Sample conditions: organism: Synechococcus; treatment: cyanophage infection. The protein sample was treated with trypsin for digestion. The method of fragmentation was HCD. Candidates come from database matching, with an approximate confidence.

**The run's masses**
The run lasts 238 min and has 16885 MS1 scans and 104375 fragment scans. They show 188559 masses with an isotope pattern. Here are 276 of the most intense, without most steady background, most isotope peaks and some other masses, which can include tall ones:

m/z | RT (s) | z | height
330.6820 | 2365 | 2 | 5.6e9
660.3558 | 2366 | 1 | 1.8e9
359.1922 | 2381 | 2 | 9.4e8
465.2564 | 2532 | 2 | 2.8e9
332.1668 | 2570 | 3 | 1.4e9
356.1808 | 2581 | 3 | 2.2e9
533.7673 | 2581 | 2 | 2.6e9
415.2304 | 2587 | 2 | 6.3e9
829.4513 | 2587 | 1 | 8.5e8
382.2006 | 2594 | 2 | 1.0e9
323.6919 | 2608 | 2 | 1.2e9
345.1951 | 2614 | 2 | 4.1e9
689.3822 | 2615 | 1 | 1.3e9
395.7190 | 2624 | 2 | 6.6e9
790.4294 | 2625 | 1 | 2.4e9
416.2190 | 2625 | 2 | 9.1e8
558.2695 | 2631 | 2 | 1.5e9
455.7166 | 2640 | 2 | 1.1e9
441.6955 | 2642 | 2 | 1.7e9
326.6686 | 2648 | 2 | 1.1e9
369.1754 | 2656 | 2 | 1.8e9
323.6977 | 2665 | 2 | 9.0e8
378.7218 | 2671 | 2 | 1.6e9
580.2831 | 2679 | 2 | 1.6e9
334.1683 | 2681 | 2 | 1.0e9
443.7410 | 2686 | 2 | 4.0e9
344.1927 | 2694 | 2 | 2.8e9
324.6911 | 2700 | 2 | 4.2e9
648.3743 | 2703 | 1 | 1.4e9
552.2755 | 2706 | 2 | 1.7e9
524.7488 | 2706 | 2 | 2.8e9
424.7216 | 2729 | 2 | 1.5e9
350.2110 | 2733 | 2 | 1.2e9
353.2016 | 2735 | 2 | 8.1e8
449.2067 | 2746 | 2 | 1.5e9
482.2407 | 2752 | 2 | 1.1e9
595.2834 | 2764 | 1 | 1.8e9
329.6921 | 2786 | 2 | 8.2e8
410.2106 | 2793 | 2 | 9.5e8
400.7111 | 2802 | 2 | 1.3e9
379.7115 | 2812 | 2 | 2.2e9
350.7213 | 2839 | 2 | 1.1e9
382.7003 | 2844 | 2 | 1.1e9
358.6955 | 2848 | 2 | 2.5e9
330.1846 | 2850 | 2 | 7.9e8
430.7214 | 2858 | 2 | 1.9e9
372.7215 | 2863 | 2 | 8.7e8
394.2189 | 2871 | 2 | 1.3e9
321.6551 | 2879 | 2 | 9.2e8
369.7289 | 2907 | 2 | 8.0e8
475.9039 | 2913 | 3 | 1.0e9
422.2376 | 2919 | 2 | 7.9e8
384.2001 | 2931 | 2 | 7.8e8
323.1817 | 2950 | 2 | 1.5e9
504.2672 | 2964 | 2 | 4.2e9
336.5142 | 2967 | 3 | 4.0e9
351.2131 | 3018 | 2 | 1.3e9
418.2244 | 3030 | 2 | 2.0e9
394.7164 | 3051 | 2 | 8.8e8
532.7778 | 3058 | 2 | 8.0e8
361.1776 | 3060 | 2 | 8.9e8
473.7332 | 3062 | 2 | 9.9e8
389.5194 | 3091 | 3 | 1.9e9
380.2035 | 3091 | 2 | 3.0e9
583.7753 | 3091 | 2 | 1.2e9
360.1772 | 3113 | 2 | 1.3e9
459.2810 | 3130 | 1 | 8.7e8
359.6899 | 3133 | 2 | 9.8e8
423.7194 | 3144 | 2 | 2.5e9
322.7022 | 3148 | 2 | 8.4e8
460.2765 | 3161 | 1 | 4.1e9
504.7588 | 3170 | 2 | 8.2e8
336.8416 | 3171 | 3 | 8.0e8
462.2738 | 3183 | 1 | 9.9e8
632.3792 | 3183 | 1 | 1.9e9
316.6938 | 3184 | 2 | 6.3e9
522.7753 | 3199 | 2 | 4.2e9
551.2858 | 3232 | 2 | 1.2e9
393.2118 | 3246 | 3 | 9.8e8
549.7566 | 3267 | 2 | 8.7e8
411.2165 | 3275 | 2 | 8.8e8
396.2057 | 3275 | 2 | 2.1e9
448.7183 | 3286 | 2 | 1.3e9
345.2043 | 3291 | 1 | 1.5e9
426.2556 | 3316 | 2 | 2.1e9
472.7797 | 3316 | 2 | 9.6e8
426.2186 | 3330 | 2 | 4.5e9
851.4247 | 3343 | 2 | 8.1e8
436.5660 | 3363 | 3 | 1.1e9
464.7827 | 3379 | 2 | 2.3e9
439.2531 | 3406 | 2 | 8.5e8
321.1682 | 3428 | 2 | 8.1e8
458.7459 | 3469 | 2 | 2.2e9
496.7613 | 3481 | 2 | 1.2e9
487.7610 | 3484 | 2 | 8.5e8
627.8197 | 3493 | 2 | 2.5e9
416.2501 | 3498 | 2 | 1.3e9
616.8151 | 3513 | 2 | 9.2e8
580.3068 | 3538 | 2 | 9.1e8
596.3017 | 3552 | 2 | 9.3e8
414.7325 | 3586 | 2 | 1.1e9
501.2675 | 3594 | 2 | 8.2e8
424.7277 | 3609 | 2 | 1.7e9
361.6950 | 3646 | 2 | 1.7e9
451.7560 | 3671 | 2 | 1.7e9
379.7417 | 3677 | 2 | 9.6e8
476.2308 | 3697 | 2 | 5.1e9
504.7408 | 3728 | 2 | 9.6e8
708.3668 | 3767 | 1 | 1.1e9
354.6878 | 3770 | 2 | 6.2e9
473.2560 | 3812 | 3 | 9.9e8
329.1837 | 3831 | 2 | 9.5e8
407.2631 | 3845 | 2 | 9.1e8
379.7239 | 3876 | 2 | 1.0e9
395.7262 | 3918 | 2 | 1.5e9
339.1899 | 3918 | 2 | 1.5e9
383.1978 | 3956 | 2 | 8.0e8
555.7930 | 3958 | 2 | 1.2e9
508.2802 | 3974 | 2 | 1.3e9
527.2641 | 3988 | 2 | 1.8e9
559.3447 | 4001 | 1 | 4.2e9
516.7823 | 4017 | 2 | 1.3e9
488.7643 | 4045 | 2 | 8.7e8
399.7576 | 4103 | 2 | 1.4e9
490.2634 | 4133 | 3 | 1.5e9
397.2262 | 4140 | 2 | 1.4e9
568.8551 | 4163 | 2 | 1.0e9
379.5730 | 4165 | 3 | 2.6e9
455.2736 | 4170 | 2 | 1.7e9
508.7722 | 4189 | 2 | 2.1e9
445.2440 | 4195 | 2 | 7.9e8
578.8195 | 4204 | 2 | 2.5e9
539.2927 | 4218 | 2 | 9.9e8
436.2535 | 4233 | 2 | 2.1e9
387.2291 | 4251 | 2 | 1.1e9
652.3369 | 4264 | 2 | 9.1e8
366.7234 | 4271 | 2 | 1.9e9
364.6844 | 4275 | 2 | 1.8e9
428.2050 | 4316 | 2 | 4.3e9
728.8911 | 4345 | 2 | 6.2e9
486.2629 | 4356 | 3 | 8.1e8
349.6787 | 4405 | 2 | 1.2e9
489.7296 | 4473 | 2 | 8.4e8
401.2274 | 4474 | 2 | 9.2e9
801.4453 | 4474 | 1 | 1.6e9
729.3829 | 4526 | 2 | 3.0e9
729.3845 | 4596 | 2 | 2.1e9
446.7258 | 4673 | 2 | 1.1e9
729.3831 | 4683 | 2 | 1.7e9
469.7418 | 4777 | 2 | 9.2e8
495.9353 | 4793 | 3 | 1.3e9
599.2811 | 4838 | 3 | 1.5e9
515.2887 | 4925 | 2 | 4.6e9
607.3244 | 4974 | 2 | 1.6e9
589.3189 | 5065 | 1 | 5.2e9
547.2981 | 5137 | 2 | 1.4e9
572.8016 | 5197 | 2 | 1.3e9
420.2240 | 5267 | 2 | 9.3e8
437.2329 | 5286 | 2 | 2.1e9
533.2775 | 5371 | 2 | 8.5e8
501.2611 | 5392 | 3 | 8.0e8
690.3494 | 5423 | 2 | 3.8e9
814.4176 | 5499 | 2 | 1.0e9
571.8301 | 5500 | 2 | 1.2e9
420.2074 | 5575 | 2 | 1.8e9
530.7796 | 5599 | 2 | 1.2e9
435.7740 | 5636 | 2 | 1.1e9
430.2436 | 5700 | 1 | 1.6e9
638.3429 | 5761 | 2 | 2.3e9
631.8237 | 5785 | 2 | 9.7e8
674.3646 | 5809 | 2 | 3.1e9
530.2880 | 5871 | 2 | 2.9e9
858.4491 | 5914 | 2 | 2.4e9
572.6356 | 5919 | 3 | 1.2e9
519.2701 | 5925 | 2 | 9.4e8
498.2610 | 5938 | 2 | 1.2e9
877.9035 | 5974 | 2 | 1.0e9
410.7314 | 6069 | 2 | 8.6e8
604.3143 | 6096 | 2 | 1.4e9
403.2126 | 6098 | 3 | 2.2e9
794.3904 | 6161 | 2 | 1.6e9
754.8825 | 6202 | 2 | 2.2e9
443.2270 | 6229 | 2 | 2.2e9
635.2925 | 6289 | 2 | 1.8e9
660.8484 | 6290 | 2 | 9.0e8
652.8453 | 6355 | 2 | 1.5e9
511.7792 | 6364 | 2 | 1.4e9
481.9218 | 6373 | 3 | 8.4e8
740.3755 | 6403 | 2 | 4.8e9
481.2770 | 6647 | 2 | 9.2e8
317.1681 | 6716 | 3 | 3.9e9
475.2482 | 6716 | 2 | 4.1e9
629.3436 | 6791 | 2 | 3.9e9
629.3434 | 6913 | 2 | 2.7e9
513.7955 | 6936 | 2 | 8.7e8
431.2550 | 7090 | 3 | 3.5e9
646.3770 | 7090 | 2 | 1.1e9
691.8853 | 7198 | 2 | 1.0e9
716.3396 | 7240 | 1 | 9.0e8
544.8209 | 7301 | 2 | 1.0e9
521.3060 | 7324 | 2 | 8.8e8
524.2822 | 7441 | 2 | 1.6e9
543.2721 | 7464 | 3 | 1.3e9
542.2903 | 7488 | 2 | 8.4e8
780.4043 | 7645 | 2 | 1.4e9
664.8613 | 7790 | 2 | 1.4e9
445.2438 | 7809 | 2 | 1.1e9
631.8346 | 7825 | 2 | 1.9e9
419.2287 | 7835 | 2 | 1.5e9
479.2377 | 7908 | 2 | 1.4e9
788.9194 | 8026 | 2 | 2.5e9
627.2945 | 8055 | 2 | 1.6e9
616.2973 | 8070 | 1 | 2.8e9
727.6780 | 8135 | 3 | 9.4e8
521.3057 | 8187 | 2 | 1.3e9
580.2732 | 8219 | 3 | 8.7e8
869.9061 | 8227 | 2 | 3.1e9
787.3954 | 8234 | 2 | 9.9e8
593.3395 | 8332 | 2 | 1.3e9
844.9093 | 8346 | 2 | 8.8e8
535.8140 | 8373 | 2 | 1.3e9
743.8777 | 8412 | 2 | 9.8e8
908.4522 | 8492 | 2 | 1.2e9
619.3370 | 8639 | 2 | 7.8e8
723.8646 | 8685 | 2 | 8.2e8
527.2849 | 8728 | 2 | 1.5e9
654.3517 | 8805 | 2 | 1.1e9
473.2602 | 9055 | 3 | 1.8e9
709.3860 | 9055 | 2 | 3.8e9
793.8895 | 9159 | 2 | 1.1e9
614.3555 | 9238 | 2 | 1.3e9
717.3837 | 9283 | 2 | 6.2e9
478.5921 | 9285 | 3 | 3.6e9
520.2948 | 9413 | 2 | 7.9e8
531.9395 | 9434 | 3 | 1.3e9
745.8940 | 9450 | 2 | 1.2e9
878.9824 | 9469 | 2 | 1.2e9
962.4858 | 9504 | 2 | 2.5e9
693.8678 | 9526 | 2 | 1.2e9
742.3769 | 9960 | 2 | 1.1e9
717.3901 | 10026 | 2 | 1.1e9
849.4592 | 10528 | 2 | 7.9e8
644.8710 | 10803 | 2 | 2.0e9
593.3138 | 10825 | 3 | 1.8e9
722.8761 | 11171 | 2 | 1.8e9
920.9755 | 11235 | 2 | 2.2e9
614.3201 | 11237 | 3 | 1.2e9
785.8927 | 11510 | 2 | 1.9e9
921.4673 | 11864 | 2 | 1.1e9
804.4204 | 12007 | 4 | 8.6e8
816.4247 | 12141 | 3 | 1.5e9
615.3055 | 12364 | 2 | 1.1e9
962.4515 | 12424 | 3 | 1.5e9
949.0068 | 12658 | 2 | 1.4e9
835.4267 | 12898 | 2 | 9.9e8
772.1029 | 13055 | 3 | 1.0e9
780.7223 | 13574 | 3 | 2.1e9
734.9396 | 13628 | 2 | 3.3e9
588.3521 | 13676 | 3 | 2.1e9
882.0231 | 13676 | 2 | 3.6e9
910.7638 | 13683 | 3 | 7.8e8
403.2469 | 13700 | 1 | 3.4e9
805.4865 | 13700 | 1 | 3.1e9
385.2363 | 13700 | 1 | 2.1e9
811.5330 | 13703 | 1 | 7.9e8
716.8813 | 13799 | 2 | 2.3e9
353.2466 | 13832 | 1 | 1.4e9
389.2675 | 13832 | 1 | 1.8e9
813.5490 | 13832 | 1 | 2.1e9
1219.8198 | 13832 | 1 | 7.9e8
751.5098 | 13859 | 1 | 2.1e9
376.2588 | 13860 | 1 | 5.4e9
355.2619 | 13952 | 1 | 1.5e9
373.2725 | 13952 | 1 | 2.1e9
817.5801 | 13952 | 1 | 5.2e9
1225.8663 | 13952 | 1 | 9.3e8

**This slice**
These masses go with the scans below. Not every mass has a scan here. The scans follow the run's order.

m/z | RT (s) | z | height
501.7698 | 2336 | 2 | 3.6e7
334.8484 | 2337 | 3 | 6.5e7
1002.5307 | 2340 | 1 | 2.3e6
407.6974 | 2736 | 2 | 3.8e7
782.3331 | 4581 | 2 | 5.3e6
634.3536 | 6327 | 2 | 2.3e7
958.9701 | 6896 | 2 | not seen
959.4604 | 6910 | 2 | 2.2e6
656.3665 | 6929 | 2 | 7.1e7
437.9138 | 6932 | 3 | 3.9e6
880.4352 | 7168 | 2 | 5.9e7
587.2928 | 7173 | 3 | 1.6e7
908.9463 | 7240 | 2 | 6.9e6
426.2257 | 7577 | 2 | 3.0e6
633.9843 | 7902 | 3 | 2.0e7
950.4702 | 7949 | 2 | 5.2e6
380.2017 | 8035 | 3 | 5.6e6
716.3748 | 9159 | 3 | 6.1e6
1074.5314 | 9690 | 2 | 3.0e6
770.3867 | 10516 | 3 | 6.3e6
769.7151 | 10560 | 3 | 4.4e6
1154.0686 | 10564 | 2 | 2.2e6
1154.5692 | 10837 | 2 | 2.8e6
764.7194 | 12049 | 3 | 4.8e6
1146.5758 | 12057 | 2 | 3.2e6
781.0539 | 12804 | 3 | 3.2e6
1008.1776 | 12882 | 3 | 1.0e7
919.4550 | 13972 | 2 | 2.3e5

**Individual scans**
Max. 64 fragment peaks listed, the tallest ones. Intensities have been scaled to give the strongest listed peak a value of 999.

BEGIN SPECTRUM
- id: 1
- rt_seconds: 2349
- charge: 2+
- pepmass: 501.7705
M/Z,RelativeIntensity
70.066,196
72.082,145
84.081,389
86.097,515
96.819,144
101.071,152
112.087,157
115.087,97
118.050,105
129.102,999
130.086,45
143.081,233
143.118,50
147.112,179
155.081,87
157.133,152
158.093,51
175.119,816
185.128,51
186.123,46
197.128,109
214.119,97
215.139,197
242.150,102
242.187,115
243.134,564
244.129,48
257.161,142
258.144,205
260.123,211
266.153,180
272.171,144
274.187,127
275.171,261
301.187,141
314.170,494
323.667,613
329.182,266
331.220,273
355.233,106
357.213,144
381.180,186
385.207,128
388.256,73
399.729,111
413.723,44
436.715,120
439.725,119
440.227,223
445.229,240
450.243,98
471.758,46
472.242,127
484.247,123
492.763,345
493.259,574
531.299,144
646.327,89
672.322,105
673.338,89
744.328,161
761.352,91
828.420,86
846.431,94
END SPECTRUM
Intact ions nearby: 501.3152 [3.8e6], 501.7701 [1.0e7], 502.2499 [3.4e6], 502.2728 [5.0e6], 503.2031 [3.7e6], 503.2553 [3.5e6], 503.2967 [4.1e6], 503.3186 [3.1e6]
Assignments: 175.119 (y1); 331.220 (y2); 531.299 (y4); 266.153 (y4++); 646.327 (y5); 323.667 (y5++); 761.352 (y6); 381.180 (y6++); 445.229 (y7++); 242.187 (b2); 357.213 (b3); 472.242 (b4); 672.322 (b6); 828.420 (b7); 158.093 (y1-NH3); 744.328 (y6-NH3); 436.715 (y7-NH3++); 492.763 (parent-H2O++); 493.259 (parent-NH3++); 84.081 (imm(K-NH3)); 86.097 (imm(L/I)); 112.087 (imm(R-NH3))
Sequence: LKDDAERR
Probability: 0.99
Not ruled out: nothing close

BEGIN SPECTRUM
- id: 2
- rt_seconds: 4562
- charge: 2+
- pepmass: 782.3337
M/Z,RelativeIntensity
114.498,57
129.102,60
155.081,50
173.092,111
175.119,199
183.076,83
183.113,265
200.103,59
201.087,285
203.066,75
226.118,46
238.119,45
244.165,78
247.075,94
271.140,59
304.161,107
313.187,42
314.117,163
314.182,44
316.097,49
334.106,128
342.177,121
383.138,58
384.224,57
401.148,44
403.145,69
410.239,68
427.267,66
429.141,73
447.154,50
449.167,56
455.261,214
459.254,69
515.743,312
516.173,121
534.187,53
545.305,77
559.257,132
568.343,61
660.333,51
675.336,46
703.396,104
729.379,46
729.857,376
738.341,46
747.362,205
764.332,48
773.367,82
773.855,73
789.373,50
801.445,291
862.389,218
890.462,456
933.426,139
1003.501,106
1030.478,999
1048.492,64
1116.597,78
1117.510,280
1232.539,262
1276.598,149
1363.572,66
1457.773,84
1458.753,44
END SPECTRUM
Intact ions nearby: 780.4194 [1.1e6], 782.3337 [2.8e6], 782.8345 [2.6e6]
Assignments: 175.119 (y1); 304.161 (y2); 545.305 (y4); 660.333 (y5); 747.362 (y6); 862.389 (y7); 933.426 (y8); 1030.478 (y9); 515.743 (y9++); 1117.510 (y10); 559.257 (y10++); 1232.539 (y11); 1363.572 (y12); 201.087 (b2); 447.154 (b4); 534.187 (b5); 183.076 (b2-H2O); 314.117 (b3-H2O); 429.141 (b4-H2O); 516.173 (b5-H2O); 173.092 (a2); 203.066 (DS internal); 247.075 (MD internal); 316.097 (MDS-H2O internal); 334.106 (MDS internal)
Sequence: EAMDSPADSDQIER
Probability: 0.99
Not ruled out: nothing close

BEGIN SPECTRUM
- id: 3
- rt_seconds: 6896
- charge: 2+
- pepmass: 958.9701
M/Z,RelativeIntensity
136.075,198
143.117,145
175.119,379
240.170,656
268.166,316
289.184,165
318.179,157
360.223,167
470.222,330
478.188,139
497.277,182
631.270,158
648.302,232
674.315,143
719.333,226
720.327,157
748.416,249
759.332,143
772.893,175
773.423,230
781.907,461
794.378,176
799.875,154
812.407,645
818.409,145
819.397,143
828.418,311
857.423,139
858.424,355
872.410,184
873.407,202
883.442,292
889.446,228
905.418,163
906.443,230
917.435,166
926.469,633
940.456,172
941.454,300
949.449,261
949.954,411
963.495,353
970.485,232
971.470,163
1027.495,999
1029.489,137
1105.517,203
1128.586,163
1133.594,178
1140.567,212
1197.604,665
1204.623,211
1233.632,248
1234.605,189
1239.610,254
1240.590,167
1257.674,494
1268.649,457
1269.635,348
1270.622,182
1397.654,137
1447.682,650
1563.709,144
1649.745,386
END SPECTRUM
Assignments: 289.184 (y3); 360.223 (y4); 497.277 (y5); 812.407 (y8); 883.442 (y9); 970.485 (y10); 1027.495 (y11); 1140.567 (y12); 1197.604 (y13); 1268.649 (y14); 799.875 (y17++); 873.407 (y18++); 318.179 (b3); 648.302 (b6); 719.333 (b7); 889.446 (b9); 963.495 (y11-CH4SO); 1133.594 (y13-CH4SO); 631.270 (b6-NH3); 759.332 (b8-NH3); 872.410 (b9-NH3); 143.117 (a2); 926.469 (parent-CH4SO++); 949.449 (parent-H2O++); 949.954 (parent-NH3++); 478.188 (FSNE internal)
Sequence: GIFSNEAGLGSAPM[Oxidation]AHAAAK at M+1
Probability: 0.95
Not ruled out: nothing close

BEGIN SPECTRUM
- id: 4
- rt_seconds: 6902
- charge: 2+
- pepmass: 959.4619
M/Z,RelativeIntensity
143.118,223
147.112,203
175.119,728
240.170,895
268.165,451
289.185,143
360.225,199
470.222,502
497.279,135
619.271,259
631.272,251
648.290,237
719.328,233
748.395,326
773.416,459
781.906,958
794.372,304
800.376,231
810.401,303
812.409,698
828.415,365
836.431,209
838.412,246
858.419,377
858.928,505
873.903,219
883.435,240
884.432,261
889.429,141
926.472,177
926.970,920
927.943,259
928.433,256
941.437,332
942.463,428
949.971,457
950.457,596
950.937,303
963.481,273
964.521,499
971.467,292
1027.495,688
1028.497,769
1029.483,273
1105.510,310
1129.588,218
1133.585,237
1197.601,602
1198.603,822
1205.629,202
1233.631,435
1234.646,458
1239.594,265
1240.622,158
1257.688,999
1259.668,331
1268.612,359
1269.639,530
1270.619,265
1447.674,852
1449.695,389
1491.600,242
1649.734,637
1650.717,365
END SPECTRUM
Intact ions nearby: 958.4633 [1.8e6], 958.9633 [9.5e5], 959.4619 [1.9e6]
Assignments: 147.112 (y1); 289.185 (y3); 360.225 (y4); 497.279 (y5); 812.409 (y8); 883.435 (y9); 1027.495 (y11); 1197.601 (y13); 800.376 (y17++); 873.903 (y18++); 1105.510 (b12); 631.272 (b6-H2O); 143.118 (a2); 949.971 (parent-H2O++); 950.457 (parent-NH3++); 884.432 (y9 13C); 1028.497 (y11 13C); 1198.603 (y13 13C)
Sequence: GIFSN[Deamidated]EAGLGSAPM[Oxidation]AHAAAK at M+1
Probability: 0.85
Not ruled out: nothing close

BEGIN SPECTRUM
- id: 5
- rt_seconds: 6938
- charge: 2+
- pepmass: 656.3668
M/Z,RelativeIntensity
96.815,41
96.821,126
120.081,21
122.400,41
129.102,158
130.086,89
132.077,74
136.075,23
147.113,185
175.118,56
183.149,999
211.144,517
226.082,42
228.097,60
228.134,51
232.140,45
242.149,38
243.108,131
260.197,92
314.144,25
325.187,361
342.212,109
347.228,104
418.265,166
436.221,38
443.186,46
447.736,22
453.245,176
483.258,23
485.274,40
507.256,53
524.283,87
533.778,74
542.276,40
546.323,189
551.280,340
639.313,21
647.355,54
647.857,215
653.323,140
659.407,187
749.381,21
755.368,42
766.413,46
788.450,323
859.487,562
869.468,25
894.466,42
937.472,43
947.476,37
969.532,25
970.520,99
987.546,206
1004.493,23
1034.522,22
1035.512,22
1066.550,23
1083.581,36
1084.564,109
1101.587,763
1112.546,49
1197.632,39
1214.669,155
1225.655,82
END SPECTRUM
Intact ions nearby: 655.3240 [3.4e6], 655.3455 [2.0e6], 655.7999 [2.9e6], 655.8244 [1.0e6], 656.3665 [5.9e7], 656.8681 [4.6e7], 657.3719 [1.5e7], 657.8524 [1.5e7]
Assignments: 147.113 (y1); 260.197 (y2); 347.228 (y3); 418.265 (y4); 546.323 (y5); 659.407 (y6); 788.450 (y7); 859.487 (y8); 987.546 (y9); 1101.587 (y10); 1214.669 (y11); 211.144 (b2); 325.187 (b3); 453.245 (b4); 524.283 (b5); 653.323 (b6); 766.413 (b7); 894.466 (b8); 129.102 (y1-H2O); 130.086 (y1-NH3); 969.532 (y9-H2O); 970.520 (y9-NH3); 485.274 (y9-H2O++); 1083.581 (y10-H2O); 1084.564 (y10-NH3); 436.221 (b4-NH3); 507.256 (b5-NH3); 749.381 (b7-NH3); 1034.522 (b10-H2O); 1035.512 (b10-NH3); 183.149 (a2); 647.355 (parent-H2O++); 647.857 (parent-NH3++); 228.134 (LN internal); 242.149 (IQ internal); 243.108 (NQ internal); 314.144 (NQA internal); 443.186 (NQAE internal)
Sequence: PLNQAEIQASIK
Probability: 0.99
Not ruled out: nothing close

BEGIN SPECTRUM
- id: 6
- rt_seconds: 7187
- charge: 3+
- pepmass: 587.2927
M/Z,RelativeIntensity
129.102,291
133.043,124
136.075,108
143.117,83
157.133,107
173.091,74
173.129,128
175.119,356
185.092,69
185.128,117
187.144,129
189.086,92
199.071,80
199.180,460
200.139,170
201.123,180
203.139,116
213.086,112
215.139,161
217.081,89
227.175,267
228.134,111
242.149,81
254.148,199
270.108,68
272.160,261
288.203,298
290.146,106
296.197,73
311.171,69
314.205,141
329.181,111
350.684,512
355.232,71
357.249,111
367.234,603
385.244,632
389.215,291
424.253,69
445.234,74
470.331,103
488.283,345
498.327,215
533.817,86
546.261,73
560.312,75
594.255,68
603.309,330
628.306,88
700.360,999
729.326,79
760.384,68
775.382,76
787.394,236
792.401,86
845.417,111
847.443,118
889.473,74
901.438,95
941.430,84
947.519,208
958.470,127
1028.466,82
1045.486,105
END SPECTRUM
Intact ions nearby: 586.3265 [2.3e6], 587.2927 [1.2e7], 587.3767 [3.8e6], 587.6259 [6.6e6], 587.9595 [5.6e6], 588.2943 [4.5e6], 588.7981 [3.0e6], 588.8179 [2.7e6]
Assignments: 175.119 (y1); 290.146 (y2); 389.215 (y3); 488.283 (y4); 603.309 (y5); 700.360 (y6); 350.684 (y6++); 787.394 (y7); 901.438 (y8); 1045.486 (y10); 227.175 (b2); 355.232 (b3); 941.430 (y9-NH3); 1028.466 (y10-NH3); 594.255 (y11-H2O++); 424.253 (b4-H2O); 199.180 (a2); 173.129 (SL-CO internal); 185.092 (SP internal); 201.123 (SL internal); 213.086 (PD internal); 242.149 (LQ internal); 311.171 (LQS-H2O internal); 329.181 (LQS internal); 133.043 (imm(C(cam)))
Sequence: LLQSLC[Carbamidomethyl]SGNSPDVVDR
Probability: 0.99
Not ruled out: nothing close

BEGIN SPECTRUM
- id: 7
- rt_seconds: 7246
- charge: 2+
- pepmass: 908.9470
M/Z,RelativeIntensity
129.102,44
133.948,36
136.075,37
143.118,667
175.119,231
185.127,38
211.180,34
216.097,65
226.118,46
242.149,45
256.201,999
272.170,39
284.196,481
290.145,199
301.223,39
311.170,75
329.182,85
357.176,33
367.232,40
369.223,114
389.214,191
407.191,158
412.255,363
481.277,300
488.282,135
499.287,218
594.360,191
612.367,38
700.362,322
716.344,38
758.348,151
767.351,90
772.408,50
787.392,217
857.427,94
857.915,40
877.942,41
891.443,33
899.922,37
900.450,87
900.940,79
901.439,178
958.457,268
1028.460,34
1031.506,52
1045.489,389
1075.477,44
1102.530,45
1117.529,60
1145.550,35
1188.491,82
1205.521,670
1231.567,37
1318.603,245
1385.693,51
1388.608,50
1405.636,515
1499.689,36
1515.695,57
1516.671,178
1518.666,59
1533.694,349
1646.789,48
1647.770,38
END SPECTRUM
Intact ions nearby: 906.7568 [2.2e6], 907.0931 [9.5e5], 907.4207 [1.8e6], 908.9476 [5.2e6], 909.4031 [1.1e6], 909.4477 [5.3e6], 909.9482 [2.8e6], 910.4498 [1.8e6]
Compared with scan 6, the neutral mass is about 57.02 Da heavier. Recurring here: scan 6's y1, y2, y3, y4, y6, y7, y8 and y10. Moved by the same mass: that scan's b2 to 284.196, b3 to 412.255.
Assignments: 175.119 (y1); 290.145 (y2); 389.214 (y3); 488.282 (y4); 700.362 (y6); 787.392 (y7); 901.439 (y8); 958.457 (y9); 1045.489 (y10); 1205.521 (y11); 1318.603 (y12); 1405.636 (y13); 1533.694 (y14); 767.351 (y14++); 1646.789 (y15); 284.196 (b2); 412.255 (b3); 499.287 (b4); 612.367 (b5); 772.408 (b6); 1117.529 (b10); 1028.460 (y10-NH3); 1188.491 (y11-NH3); 1388.608 (y13-NH3); 1515.695 (y14-H2O); 1516.671 (y14-NH3); 758.348 (y14-H2O++); 481.277 (b4-H2O); 594.360 (b5-H2O); 143.118 (a1); 256.201 (a2); 216.097 (QS internal); 242.149 (LQ internal); 311.170 (LQS-H2O internal); 329.182 (LQS internal)
Sequence: [Carbamidomethyl]-LLQSLC[Carbamidomethyl]SGNSPDVVDR
Probability: 0.80
Not ruled out: nothing close

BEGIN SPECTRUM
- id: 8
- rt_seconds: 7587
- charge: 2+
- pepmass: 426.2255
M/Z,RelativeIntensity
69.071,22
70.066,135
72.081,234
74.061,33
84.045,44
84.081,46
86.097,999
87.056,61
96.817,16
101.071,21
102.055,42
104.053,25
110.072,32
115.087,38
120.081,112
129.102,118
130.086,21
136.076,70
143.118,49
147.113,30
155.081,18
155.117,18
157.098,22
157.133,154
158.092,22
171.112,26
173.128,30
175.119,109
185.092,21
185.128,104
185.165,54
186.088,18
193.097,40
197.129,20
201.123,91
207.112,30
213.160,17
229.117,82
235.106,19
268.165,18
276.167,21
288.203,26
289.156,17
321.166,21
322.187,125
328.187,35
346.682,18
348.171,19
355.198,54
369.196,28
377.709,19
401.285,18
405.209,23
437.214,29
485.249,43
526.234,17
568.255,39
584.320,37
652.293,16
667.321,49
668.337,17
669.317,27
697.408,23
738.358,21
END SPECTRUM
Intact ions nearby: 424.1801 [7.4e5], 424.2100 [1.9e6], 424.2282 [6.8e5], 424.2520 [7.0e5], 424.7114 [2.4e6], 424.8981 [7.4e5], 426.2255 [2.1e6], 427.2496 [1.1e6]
Assignments: 175.119 (y1); 322.187 (y2); 437.214 (y3); 568.255 (y4); 667.321 (y5); 738.358 (y6); 185.128 (b2); 158.092 (y1-NH3); 157.133 (a2); 143.118 (AV-CO internal); 171.112 (AV internal); 72.081 (imm(V)); 86.097 (imm(L/I)); 104.053 (imm(M)); 120.081 (imm(F))
Sequence: LAVMDFR
Probability: 0.99
Not ruled out: nothing close

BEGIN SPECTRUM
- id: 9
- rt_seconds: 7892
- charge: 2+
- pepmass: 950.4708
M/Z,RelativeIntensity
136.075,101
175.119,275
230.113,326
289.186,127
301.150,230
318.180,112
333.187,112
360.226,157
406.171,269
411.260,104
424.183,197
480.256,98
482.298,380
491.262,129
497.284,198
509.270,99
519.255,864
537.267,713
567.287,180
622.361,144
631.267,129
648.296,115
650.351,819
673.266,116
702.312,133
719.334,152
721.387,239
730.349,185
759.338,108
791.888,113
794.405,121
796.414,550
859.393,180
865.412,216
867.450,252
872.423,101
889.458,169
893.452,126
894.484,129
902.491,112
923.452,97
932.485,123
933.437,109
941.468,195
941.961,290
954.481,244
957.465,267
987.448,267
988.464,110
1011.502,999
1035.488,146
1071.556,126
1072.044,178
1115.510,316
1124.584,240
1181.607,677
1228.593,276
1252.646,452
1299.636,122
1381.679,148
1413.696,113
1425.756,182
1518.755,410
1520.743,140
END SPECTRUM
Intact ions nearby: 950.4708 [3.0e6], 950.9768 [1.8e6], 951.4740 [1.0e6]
Assignments: 289.186 (y3); 360.226 (y4); 497.284 (y5); 796.414 (y8); 867.450 (y9); 954.481 (y10); 1011.502 (y11); 1124.584 (y12); 1181.607 (y13); 1252.646 (y14); 1381.679 (y15); 791.888 (y17++); 865.412 (y18++); 318.180 (b3); 519.255 (b5); 648.296 (b6); 719.334 (b7); 480.256 (y5-NH3); 631.267 (b6-NH3); 702.312 (b7-NH3); 759.338 (b8-NH3); 872.423 (b9-NH3); 491.262 (a5); 941.468 (parent-H2O++); 941.961 (parent-NH3++)
Sequence: GIFSNEAGLGSAPMAHAAAK
Probability: 0.99
Not ruled out: nothing close

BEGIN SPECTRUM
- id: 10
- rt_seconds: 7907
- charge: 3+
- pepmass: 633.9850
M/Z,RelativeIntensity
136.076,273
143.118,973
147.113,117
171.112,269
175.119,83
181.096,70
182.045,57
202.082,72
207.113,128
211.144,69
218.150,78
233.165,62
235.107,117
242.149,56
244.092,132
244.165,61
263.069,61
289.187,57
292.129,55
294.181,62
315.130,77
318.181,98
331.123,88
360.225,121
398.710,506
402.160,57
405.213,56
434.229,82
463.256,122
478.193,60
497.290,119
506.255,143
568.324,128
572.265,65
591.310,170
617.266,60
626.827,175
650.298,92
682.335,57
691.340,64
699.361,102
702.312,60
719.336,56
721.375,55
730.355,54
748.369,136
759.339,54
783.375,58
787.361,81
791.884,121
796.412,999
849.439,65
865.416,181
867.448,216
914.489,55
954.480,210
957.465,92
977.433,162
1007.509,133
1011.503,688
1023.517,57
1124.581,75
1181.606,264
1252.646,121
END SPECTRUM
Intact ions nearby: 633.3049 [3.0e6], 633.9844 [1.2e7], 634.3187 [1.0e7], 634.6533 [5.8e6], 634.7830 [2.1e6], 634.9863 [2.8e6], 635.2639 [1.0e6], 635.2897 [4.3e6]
Same neutral mass as scan 9, at another charge and at about the same time. Recurring here: scan 9's y9, y10, y11, y12, y13, y14, y17++ and y18++.
Assignments: 147.113 (y1); 218.150 (y2); 289.187 (y3); 360.225 (y4); 568.324 (y6); 699.361 (y7); 796.412 (y8); 398.710 (y8++); 867.448 (y9); 434.229 (y9++); 954.480 (y10); 1011.503 (y11); 506.255 (y11++); 1124.581 (y12); 1181.606 (y13); 591.310 (y13++); 1252.646 (y14); 626.827 (y14++); 748.369 (y16++); 791.884 (y17++); 865.416 (y18++); 171.112 (b2); 318.181 (b3); 405.213 (b4); 719.336 (b7); 682.335 (y7-NH3); 783.375 (y17-NH3++); 702.312 (b7-NH3); 143.118 (a2); 691.340 (a7); 202.082 (SN internal); 207.113 (FS-CO internal); 235.107 (FS internal); 242.149 (AGL internal); 244.092 (NE internal); 315.130 (NEA internal); 331.123 (SNE internal); 402.160 (SNEA internal); 478.193 (FSNE internal)
Sequence: GIFSNEAGLGSAPMAHAAAK
Probability: 0.99
Not ruled out: nothing close

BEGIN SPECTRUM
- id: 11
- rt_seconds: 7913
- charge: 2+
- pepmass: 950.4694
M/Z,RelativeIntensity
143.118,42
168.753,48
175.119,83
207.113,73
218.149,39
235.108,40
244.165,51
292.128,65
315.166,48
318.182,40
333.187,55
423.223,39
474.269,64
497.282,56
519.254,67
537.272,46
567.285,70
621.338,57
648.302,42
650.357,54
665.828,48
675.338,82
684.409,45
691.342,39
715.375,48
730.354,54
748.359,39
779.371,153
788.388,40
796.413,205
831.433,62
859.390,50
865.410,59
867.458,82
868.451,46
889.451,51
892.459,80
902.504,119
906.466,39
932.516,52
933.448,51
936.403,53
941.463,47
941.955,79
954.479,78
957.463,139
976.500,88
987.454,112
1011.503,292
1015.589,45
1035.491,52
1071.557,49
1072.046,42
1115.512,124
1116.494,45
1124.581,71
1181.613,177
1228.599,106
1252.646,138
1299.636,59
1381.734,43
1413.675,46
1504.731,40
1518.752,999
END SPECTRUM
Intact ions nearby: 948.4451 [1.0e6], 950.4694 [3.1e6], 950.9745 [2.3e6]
Same precursor as scan 9 and at about the same time. Shared peaks include that scan's y8, y9, y10, y11, y12, y13, y14 and y18++.
Assignments: 218.149 (y2); 497.282 (y5); 796.413 (y8); 867.458 (y9); 954.479 (y10); 1011.503 (y11); 1124.581 (y12); 1181.613 (y13); 1252.646 (y14); 691.342 (y15++); 748.359 (y16++); 865.410 (y18++); 318.182 (b3); 519.254 (b5); 648.302 (b6); 889.451 (b9); 143.118 (a2); 941.463 (parent-H2O++); 941.955 (parent-NH3++); 315.166 (GLGS internal)
Sequence: GIFSNEAGLGSAPMAHAAAK
Probability: 0.99
Not ruled out: nothing close

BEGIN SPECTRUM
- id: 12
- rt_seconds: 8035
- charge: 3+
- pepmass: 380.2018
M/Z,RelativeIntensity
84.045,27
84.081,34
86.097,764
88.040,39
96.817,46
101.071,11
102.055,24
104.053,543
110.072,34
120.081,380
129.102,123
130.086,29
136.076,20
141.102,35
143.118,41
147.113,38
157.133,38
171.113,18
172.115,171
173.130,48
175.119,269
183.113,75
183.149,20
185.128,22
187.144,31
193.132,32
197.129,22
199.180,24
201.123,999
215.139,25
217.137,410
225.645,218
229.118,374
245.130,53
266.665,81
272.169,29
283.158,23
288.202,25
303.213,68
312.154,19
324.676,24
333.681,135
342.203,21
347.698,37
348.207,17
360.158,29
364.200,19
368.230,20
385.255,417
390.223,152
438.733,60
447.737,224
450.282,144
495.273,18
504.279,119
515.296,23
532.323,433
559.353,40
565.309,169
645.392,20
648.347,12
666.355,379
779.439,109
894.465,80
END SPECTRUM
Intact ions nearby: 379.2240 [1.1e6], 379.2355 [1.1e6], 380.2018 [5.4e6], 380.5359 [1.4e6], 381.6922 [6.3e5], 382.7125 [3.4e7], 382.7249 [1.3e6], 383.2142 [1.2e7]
Assignments: 147.113 (y1); 565.309 (y5); 283.158 (y5++); 666.355 (y6); 333.681 (y6++); 779.439 (y7); 390.223 (y7++); 894.465 (y8); 447.737 (y8++); 129.102 (y1-H2O); 130.086 (y1-NH3); 648.347 (y6-H2O); 324.676 (y6-H2O++); 438.733 (y8-H2O++); 84.081 (imm(K-NH3)); 86.097 (imm(L/I)); 88.040 (imm(D)); 104.053 (imm(M))
Sequence: VSGDITIM[Oxidation]GTK at M+1
Probability: 0.90
Not ruled out: nothing close

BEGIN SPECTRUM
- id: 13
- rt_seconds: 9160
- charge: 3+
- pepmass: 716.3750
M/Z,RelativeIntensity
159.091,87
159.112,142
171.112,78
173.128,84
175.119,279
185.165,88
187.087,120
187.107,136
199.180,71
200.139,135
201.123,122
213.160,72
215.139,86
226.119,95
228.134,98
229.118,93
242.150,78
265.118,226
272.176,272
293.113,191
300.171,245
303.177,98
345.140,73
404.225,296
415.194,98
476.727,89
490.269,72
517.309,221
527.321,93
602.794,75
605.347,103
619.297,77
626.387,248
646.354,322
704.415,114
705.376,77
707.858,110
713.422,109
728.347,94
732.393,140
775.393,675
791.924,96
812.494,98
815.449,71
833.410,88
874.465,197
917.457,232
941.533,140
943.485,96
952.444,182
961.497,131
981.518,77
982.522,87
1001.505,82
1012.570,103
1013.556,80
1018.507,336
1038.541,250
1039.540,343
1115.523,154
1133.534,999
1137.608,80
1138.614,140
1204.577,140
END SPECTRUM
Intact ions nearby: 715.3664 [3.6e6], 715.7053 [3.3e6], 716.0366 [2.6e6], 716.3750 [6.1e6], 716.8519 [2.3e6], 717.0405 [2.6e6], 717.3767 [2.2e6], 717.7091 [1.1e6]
Assignments: 175.119 (y1); 303.177 (y2); 404.225 (y3); 517.309 (y4); 646.354 (y5); 775.393 (y6); 874.465 (y7); 961.497 (y8); 1018.507 (y9); 1133.534 (y10); 1204.577 (y11); 602.794 (y11++); 527.321 (b5); 626.387 (b6); 713.422 (b7); 812.494 (b8); 941.533 (b9); 1012.570 (b10); 943.485 (y8-H2O); 1001.505 (y9-NH3); 1115.523 (y10-H2O); 226.119 (b2-H2O); 159.112 (VS-CO internal); 171.112 (GL internal); 185.165 (LV-CO internal); 187.107 (VS internal); 201.123 (VE-CO internal); 213.160 (LV internal); 215.139 (IT internal); 229.118 (VE internal)
Sequence: DKGLLVSVEAN[Deamidated]GSVEEITQR at M+2
Probability: 0.90
Not ruled out: nothing close

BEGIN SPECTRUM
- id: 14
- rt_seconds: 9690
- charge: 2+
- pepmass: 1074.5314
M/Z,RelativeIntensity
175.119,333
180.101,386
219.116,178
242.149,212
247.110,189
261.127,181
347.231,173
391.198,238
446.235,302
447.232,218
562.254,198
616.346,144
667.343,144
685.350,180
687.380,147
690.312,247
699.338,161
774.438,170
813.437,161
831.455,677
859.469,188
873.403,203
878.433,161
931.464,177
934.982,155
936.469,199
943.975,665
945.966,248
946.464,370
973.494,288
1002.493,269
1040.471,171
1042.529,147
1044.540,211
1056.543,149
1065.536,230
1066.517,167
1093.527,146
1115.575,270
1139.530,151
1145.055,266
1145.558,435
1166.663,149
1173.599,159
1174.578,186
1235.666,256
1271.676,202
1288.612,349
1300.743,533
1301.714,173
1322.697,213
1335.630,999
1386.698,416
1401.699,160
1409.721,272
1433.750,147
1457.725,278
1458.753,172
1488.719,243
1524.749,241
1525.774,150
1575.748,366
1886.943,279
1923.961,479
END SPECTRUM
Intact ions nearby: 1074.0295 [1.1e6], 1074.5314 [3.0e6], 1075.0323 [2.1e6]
Assignments: 175.119 (y1); 446.235 (y4); 616.346 (y6); 687.380 (y7); 973.494 (y10); 1044.540 (y11); 1173.599 (y12); 1401.699 (y14); 1488.719 (y15); 1575.748 (y16); 1886.943 (y19); 943.975 (y19++); 261.127 (b2); 859.469 (b8); 1174.578 (b11); 1288.612 (b12); 934.982 (y19-H2O++); 1065.536 (parent-NH3++); 242.149 (AAV internal)
Sequence: LM[Oxidation]PTLSSLDEANTAAAVAAER at M+1
Probability: 0.99
Not ruled out: nothing close

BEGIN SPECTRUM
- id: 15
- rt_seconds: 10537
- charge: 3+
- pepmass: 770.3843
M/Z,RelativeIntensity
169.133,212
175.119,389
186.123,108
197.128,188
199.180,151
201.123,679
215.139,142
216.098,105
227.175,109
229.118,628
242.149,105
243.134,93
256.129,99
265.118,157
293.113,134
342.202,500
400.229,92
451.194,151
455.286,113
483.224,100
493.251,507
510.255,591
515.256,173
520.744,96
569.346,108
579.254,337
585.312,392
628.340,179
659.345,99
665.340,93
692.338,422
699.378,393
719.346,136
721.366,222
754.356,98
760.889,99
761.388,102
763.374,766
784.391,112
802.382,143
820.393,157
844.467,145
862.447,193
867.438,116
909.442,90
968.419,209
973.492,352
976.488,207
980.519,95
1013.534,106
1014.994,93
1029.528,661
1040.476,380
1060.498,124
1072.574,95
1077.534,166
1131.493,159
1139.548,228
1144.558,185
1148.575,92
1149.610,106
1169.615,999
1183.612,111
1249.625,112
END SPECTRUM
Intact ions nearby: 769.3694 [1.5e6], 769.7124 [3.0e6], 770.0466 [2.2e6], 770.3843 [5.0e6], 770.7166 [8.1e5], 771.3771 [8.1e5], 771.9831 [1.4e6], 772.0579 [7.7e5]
Assignments: 175.119 (y1); 451.194 (y3); 579.254 (y4); 692.338 (y5); 763.374 (y6); 862.447 (y7); 976.488 (y8); 1077.534 (y9); 1148.575 (y10); 1249.625 (y11); 229.118 (b2); 342.202 (b3); 455.286 (b4); 515.256 (y4-CH4SO); 628.340 (y5-CH4SO); 699.378 (y6-CH4SO); 1013.534 (y9-CH4SO); 1060.498 (y9-NH3); 201.123 (a2)
Sequence: DILLENC[Carbamidomethyl]SLTATNVALQEM[Oxidation]R at M+2
Probability: 0.98
Not ruled out: nothing close

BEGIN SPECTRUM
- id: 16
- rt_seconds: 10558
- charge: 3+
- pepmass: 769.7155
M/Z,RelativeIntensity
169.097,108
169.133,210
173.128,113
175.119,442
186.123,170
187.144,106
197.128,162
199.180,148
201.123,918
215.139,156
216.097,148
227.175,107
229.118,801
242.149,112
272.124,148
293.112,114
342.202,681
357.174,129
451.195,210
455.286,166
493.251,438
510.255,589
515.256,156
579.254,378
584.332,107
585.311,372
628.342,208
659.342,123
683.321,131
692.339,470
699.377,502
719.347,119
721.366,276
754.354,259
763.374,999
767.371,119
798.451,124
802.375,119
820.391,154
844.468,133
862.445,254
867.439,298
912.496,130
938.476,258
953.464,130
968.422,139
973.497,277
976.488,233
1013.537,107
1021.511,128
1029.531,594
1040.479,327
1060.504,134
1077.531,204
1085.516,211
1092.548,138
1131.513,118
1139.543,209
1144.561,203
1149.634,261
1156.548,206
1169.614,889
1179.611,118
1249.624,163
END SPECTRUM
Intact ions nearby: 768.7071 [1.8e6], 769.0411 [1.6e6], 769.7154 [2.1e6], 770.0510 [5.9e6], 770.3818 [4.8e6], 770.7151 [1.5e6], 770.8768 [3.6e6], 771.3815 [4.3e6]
Assignments: 175.119 (y1); 451.195 (y3); 579.254 (y4); 692.339 (y5); 763.374 (y6); 862.445 (y7); 976.488 (y8); 1077.531 (y9); 1249.624 (y11); 229.118 (b2); 342.202 (b3); 455.286 (b4); 584.332 (b5); 515.256 (y4-CH4SO); 628.342 (y5-CH4SO); 699.377 (y6-CH4SO); 798.451 (y7-CH4SO); 1013.537 (y9-CH4SO); 1060.504 (y9-NH3); 201.123 (a2); 357.174 (LEN internal)
Sequence: DILLENC[Carbamidomethyl]SLTATNVALQEM[Oxidation]R
Probability: 0.99
Not ruled out: nothing close

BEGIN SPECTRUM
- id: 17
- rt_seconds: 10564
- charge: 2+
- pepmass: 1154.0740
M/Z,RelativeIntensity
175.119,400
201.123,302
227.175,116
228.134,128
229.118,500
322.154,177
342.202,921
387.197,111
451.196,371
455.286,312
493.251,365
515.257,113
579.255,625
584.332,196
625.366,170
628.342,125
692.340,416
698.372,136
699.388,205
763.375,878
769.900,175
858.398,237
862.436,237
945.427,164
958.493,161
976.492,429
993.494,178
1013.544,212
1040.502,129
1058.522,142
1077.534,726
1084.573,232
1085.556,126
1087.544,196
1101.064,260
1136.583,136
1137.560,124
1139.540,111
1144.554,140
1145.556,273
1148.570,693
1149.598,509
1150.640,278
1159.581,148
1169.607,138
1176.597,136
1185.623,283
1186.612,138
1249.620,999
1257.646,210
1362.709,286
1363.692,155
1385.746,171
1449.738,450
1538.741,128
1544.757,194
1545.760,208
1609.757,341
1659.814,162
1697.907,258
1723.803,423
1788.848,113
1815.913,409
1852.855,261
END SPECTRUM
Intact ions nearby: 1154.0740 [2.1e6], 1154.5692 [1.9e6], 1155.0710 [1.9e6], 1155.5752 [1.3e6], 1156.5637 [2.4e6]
The same neutral mass as scan 16, in a different charge state and at about the same time. Recurring here: scan 16's y3, y4, y5, y6, y7, y8, y9 and y11.
Assignments: 175.119 (y1); 322.154 (y2); 451.196 (y3); 579.255 (y4); 692.340 (y5); 763.375 (y6); 862.436 (y7); 976.492 (y8); 1077.534 (y9); 1148.570 (y10); 1249.620 (y11); 1362.709 (y12); 1449.738 (y13); 1609.757 (y14); 1723.803 (y15); 1852.855 (y16); 229.118 (b2); 342.202 (b3); 455.286 (b4); 584.332 (b5); 698.372 (b6); 858.398 (b7); 945.427 (b8); 1058.522 (b9); 1544.757 (b14); 387.197 (y3-CH4SO); 515.257 (y4-CH4SO); 628.342 (y5-CH4SO); 1013.544 (y9-CH4SO); 1084.573 (y10-CH4SO); 1185.623 (y11-CH4SO); 1385.746 (y13-CH4SO); 1545.760 (y14-CH4SO); 1659.814 (y15-CH4SO); 1788.848 (y16-CH4SO); 1087.544 (y19-H2O++); 1040.502 (b9-H2O); 201.123 (a2); 1145.556 (parent-NH3++); 227.175 (IL internal)
Sequence: DILLENC[Carbamidomethyl]SLTATNVALQEM[Oxidation]R
Probability: 0.99
Not ruled out: nothing close

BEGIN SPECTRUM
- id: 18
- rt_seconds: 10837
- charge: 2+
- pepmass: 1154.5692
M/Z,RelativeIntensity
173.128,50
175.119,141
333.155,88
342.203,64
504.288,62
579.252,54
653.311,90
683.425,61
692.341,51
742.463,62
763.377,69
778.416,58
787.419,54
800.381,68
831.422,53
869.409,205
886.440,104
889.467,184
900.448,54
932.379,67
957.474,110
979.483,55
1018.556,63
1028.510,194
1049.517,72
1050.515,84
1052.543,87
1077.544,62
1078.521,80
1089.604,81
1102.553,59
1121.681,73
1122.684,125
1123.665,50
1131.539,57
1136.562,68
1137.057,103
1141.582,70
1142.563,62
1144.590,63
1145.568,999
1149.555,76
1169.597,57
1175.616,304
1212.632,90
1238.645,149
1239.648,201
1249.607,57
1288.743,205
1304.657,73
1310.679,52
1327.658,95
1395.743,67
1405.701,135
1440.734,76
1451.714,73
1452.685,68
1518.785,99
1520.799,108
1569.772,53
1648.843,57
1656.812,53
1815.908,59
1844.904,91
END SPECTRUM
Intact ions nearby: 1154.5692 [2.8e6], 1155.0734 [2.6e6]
Assignments: 175.119 (y1); 579.252 (y4); 692.341 (y5); 763.377 (y6); 1077.544 (y9); 342.203 (b3); 1131.539 (y10-NH3)
Sequence: DILLENC[Carbamidomethyl]SLTATNVALQEM[Oxidation]R at M+1
Probability: 0.80
Not ruled out: DILLENC[Carbamidomethyl]SLTATN[Deamidated]VALQEM[Oxidation]R (prob. 0.05)
The extra dalton could be deamidation or an isotope peak.

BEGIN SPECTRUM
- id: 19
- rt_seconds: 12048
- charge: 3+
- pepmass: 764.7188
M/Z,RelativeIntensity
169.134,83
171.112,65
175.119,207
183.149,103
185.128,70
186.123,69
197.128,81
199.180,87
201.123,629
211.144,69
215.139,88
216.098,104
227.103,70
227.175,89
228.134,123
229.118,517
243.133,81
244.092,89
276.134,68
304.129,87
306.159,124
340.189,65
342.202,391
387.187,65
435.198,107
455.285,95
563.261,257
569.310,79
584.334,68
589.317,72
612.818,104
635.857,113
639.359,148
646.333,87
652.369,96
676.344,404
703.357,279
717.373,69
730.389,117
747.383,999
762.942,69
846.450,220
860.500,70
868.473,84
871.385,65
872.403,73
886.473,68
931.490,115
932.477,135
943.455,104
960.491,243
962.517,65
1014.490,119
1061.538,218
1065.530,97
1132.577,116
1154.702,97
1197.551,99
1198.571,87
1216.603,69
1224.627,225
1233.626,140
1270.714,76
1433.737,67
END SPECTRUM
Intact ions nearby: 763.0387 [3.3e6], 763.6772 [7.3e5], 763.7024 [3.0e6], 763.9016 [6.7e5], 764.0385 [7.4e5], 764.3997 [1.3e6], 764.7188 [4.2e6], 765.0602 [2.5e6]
Assignments: 175.119 (y1); 306.159 (y2); 435.198 (y3); 563.261 (y4); 676.344 (y5); 747.383 (y6); 846.450 (y7); 960.491 (y8); 1061.538 (y9); 1132.577 (y10); 1233.626 (y11); 1433.737 (y13); 717.373 (y13++); 229.118 (b2); 342.202 (b3); 455.285 (b4); 584.334 (b5); 1216.603 (y11-NH3); 201.123 (a2); 171.112 (VA internal); 185.128 (AL internal); 197.128 (LT-H2O internal); 199.180 (IL-CO internal); 215.139 (LT internal); 216.098 (TN internal); 227.175 (IL internal); 243.133 (LE internal); 244.092 (EN internal)
Sequence: DILLENC[Carbamidomethyl]SLTATNVALQEMR at M+1
Probability: 0.98
Not ruled out: nothing close

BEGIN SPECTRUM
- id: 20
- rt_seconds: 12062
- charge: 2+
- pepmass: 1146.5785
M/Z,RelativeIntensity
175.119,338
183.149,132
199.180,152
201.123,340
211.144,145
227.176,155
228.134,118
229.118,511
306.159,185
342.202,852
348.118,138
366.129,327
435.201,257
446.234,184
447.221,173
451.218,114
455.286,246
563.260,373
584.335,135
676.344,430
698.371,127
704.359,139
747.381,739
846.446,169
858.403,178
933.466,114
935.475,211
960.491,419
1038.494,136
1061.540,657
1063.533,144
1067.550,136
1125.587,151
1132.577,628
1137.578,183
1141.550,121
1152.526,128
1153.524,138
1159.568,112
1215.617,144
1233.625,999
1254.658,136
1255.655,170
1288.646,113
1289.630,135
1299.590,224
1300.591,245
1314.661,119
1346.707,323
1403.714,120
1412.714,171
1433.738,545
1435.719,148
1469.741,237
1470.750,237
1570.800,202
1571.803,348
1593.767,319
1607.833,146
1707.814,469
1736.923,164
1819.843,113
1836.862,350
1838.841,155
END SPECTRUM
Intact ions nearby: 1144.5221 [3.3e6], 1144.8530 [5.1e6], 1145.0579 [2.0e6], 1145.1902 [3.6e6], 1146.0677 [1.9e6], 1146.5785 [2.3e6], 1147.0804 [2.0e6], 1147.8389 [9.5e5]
Assignments: 175.119 (y1); 306.159 (y2); 435.201 (y3); 563.260 (y4); 676.344 (y5); 747.381 (y6); 846.446 (y7); 960.491 (y8); 1061.540 (y9); 1132.577 (y10); 1233.625 (y11); 1346.707 (y12); 1433.738 (y13); 1593.767 (y14); 1707.814 (y15); 1836.862 (y16); 229.118 (b2); 342.202 (b3); 455.286 (b4); 698.371 (b6); 858.403 (b7); 1159.568 (b10); 1215.617 (y11-H2O); 1819.843 (y16-NH3); 1141.550 (b10-H2O); 201.123 (a2); 199.180 (IL-CO internal); 227.176 (IL internal)
Sequence: DILLENC[Carbamidomethyl]SLTATNVALQEMR at M+1
Probability: 0.99
Not ruled out: nothing close

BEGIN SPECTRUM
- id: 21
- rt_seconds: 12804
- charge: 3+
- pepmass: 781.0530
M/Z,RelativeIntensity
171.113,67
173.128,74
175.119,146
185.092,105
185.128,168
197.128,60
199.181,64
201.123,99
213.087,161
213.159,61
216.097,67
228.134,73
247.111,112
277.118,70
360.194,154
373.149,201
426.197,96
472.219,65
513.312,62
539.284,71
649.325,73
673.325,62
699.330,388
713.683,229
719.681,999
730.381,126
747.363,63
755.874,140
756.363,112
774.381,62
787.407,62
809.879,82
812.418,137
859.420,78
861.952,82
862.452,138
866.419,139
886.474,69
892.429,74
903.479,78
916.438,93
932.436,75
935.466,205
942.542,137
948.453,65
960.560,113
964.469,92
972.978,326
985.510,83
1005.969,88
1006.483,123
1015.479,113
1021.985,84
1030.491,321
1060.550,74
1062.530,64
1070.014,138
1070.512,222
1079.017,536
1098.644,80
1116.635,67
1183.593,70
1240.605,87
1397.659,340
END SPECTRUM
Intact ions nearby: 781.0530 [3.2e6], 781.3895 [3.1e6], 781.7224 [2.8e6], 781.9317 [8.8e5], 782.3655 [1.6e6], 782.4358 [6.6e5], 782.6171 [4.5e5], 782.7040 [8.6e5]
Assignments: 1397.659 (y11); 699.330 (y11++); 755.874 (y12++); 812.418 (y13++); 861.952 (y14++); 935.466 (y15++); 373.149 (b3); 472.219 (b4); 892.429 (y7-NH3); 747.363 (y12-NH3++); 862.452 (y14++ 13C)
Sequence: ADWVM[Oxidation]VLLPDEFQKDVYEK
Probability: 0.90
Not ruled out: nothing close

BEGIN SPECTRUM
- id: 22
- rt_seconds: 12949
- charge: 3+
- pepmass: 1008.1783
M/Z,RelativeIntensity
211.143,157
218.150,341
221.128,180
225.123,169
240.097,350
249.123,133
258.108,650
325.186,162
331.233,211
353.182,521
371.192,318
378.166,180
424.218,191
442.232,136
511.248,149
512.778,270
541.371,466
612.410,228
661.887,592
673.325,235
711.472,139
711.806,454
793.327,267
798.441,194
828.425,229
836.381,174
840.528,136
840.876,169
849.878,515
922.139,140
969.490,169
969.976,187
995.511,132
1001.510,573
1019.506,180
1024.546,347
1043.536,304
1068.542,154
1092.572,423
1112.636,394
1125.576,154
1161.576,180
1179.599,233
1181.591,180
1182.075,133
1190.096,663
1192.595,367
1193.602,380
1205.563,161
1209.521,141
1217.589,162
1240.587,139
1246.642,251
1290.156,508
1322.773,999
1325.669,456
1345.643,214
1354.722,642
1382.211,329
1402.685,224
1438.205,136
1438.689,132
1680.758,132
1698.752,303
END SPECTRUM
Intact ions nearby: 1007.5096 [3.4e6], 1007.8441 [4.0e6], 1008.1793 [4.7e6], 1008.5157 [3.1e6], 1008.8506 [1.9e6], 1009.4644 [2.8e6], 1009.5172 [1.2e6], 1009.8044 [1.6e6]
Assignments: none made
Sequence: unassigned

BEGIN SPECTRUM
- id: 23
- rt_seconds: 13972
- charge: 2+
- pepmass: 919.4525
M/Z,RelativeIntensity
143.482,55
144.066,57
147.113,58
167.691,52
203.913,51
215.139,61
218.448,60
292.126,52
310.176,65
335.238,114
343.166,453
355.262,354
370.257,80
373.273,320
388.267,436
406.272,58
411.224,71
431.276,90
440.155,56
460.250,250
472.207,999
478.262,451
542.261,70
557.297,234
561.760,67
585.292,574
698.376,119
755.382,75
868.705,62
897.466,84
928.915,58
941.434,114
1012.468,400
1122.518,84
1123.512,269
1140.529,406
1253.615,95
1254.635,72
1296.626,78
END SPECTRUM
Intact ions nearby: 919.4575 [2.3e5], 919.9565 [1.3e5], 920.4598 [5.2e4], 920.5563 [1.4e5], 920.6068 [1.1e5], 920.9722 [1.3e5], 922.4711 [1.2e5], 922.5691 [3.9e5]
Assignments: none made
Sequence: unassigned

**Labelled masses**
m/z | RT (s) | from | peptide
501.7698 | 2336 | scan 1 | LKDDAERR
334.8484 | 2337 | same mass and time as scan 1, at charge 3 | LKDDAERR
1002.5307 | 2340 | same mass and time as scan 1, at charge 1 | LKDDAERR
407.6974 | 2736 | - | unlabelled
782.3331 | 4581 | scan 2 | EAMDSPADSDQIER
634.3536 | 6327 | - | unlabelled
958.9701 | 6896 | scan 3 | GIFSNEAGLGSAPM[Oxidation]AHAAAK at M+1
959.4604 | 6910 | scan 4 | GIFSN[Deamidated]EAGLGSAPM[Oxidation]AHAAAK at M+1
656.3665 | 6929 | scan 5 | PLNQAEIQASIK
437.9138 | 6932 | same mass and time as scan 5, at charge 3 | PLNQAEIQASIK
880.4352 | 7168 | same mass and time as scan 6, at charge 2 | LLQSLC[Carbamidomethyl]SGNSPDVVDR
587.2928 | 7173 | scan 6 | LLQSLC[Carbamidomethyl]SGNSPDVVDR
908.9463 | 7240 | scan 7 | [Carbamidomethyl]-LLQSLC[Carbamidomethyl]SGNSPDVVDR (uncertain)
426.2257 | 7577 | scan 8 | LAVMDFR
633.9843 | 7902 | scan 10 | GIFSNEAGLGSAPMAHAAAK
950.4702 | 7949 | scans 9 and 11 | GIFSNEAGLGSAPMAHAAAK
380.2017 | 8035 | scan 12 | VSGDITIM[Oxidation]GTK at M+1
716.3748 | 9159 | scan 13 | DKGLLVSVEAN[Deamidated]GSVEEITQR at M+2
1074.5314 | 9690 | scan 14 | LM[Oxidation]PTLSSLDEANTAAAVAAER at M+1
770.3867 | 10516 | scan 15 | DILLENC[Carbamidomethyl]SLTATNVALQEM[Oxidation]R at M+2
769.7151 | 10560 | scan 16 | DILLENC[Carbamidomethyl]SLTATNVALQEM[Oxidation]R
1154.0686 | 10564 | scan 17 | DILLENC[Carbamidomethyl]SLTATNVALQEM[Oxidation]R
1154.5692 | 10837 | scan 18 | DILLENC[Carbamidomethyl]SLTATNVALQEM[Oxidation]R at M+1 (uncertain)
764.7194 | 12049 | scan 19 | DILLENC[Carbamidomethyl]SLTATNVALQEMR at M+1
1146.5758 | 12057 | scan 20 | DILLENC[Carbamidomethyl]SLTATNVALQEMR at M+1
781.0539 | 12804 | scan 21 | ADWVM[Oxidation]VLLPDEFQKDVYEK
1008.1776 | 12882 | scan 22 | unlabelled
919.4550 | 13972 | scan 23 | unlabelled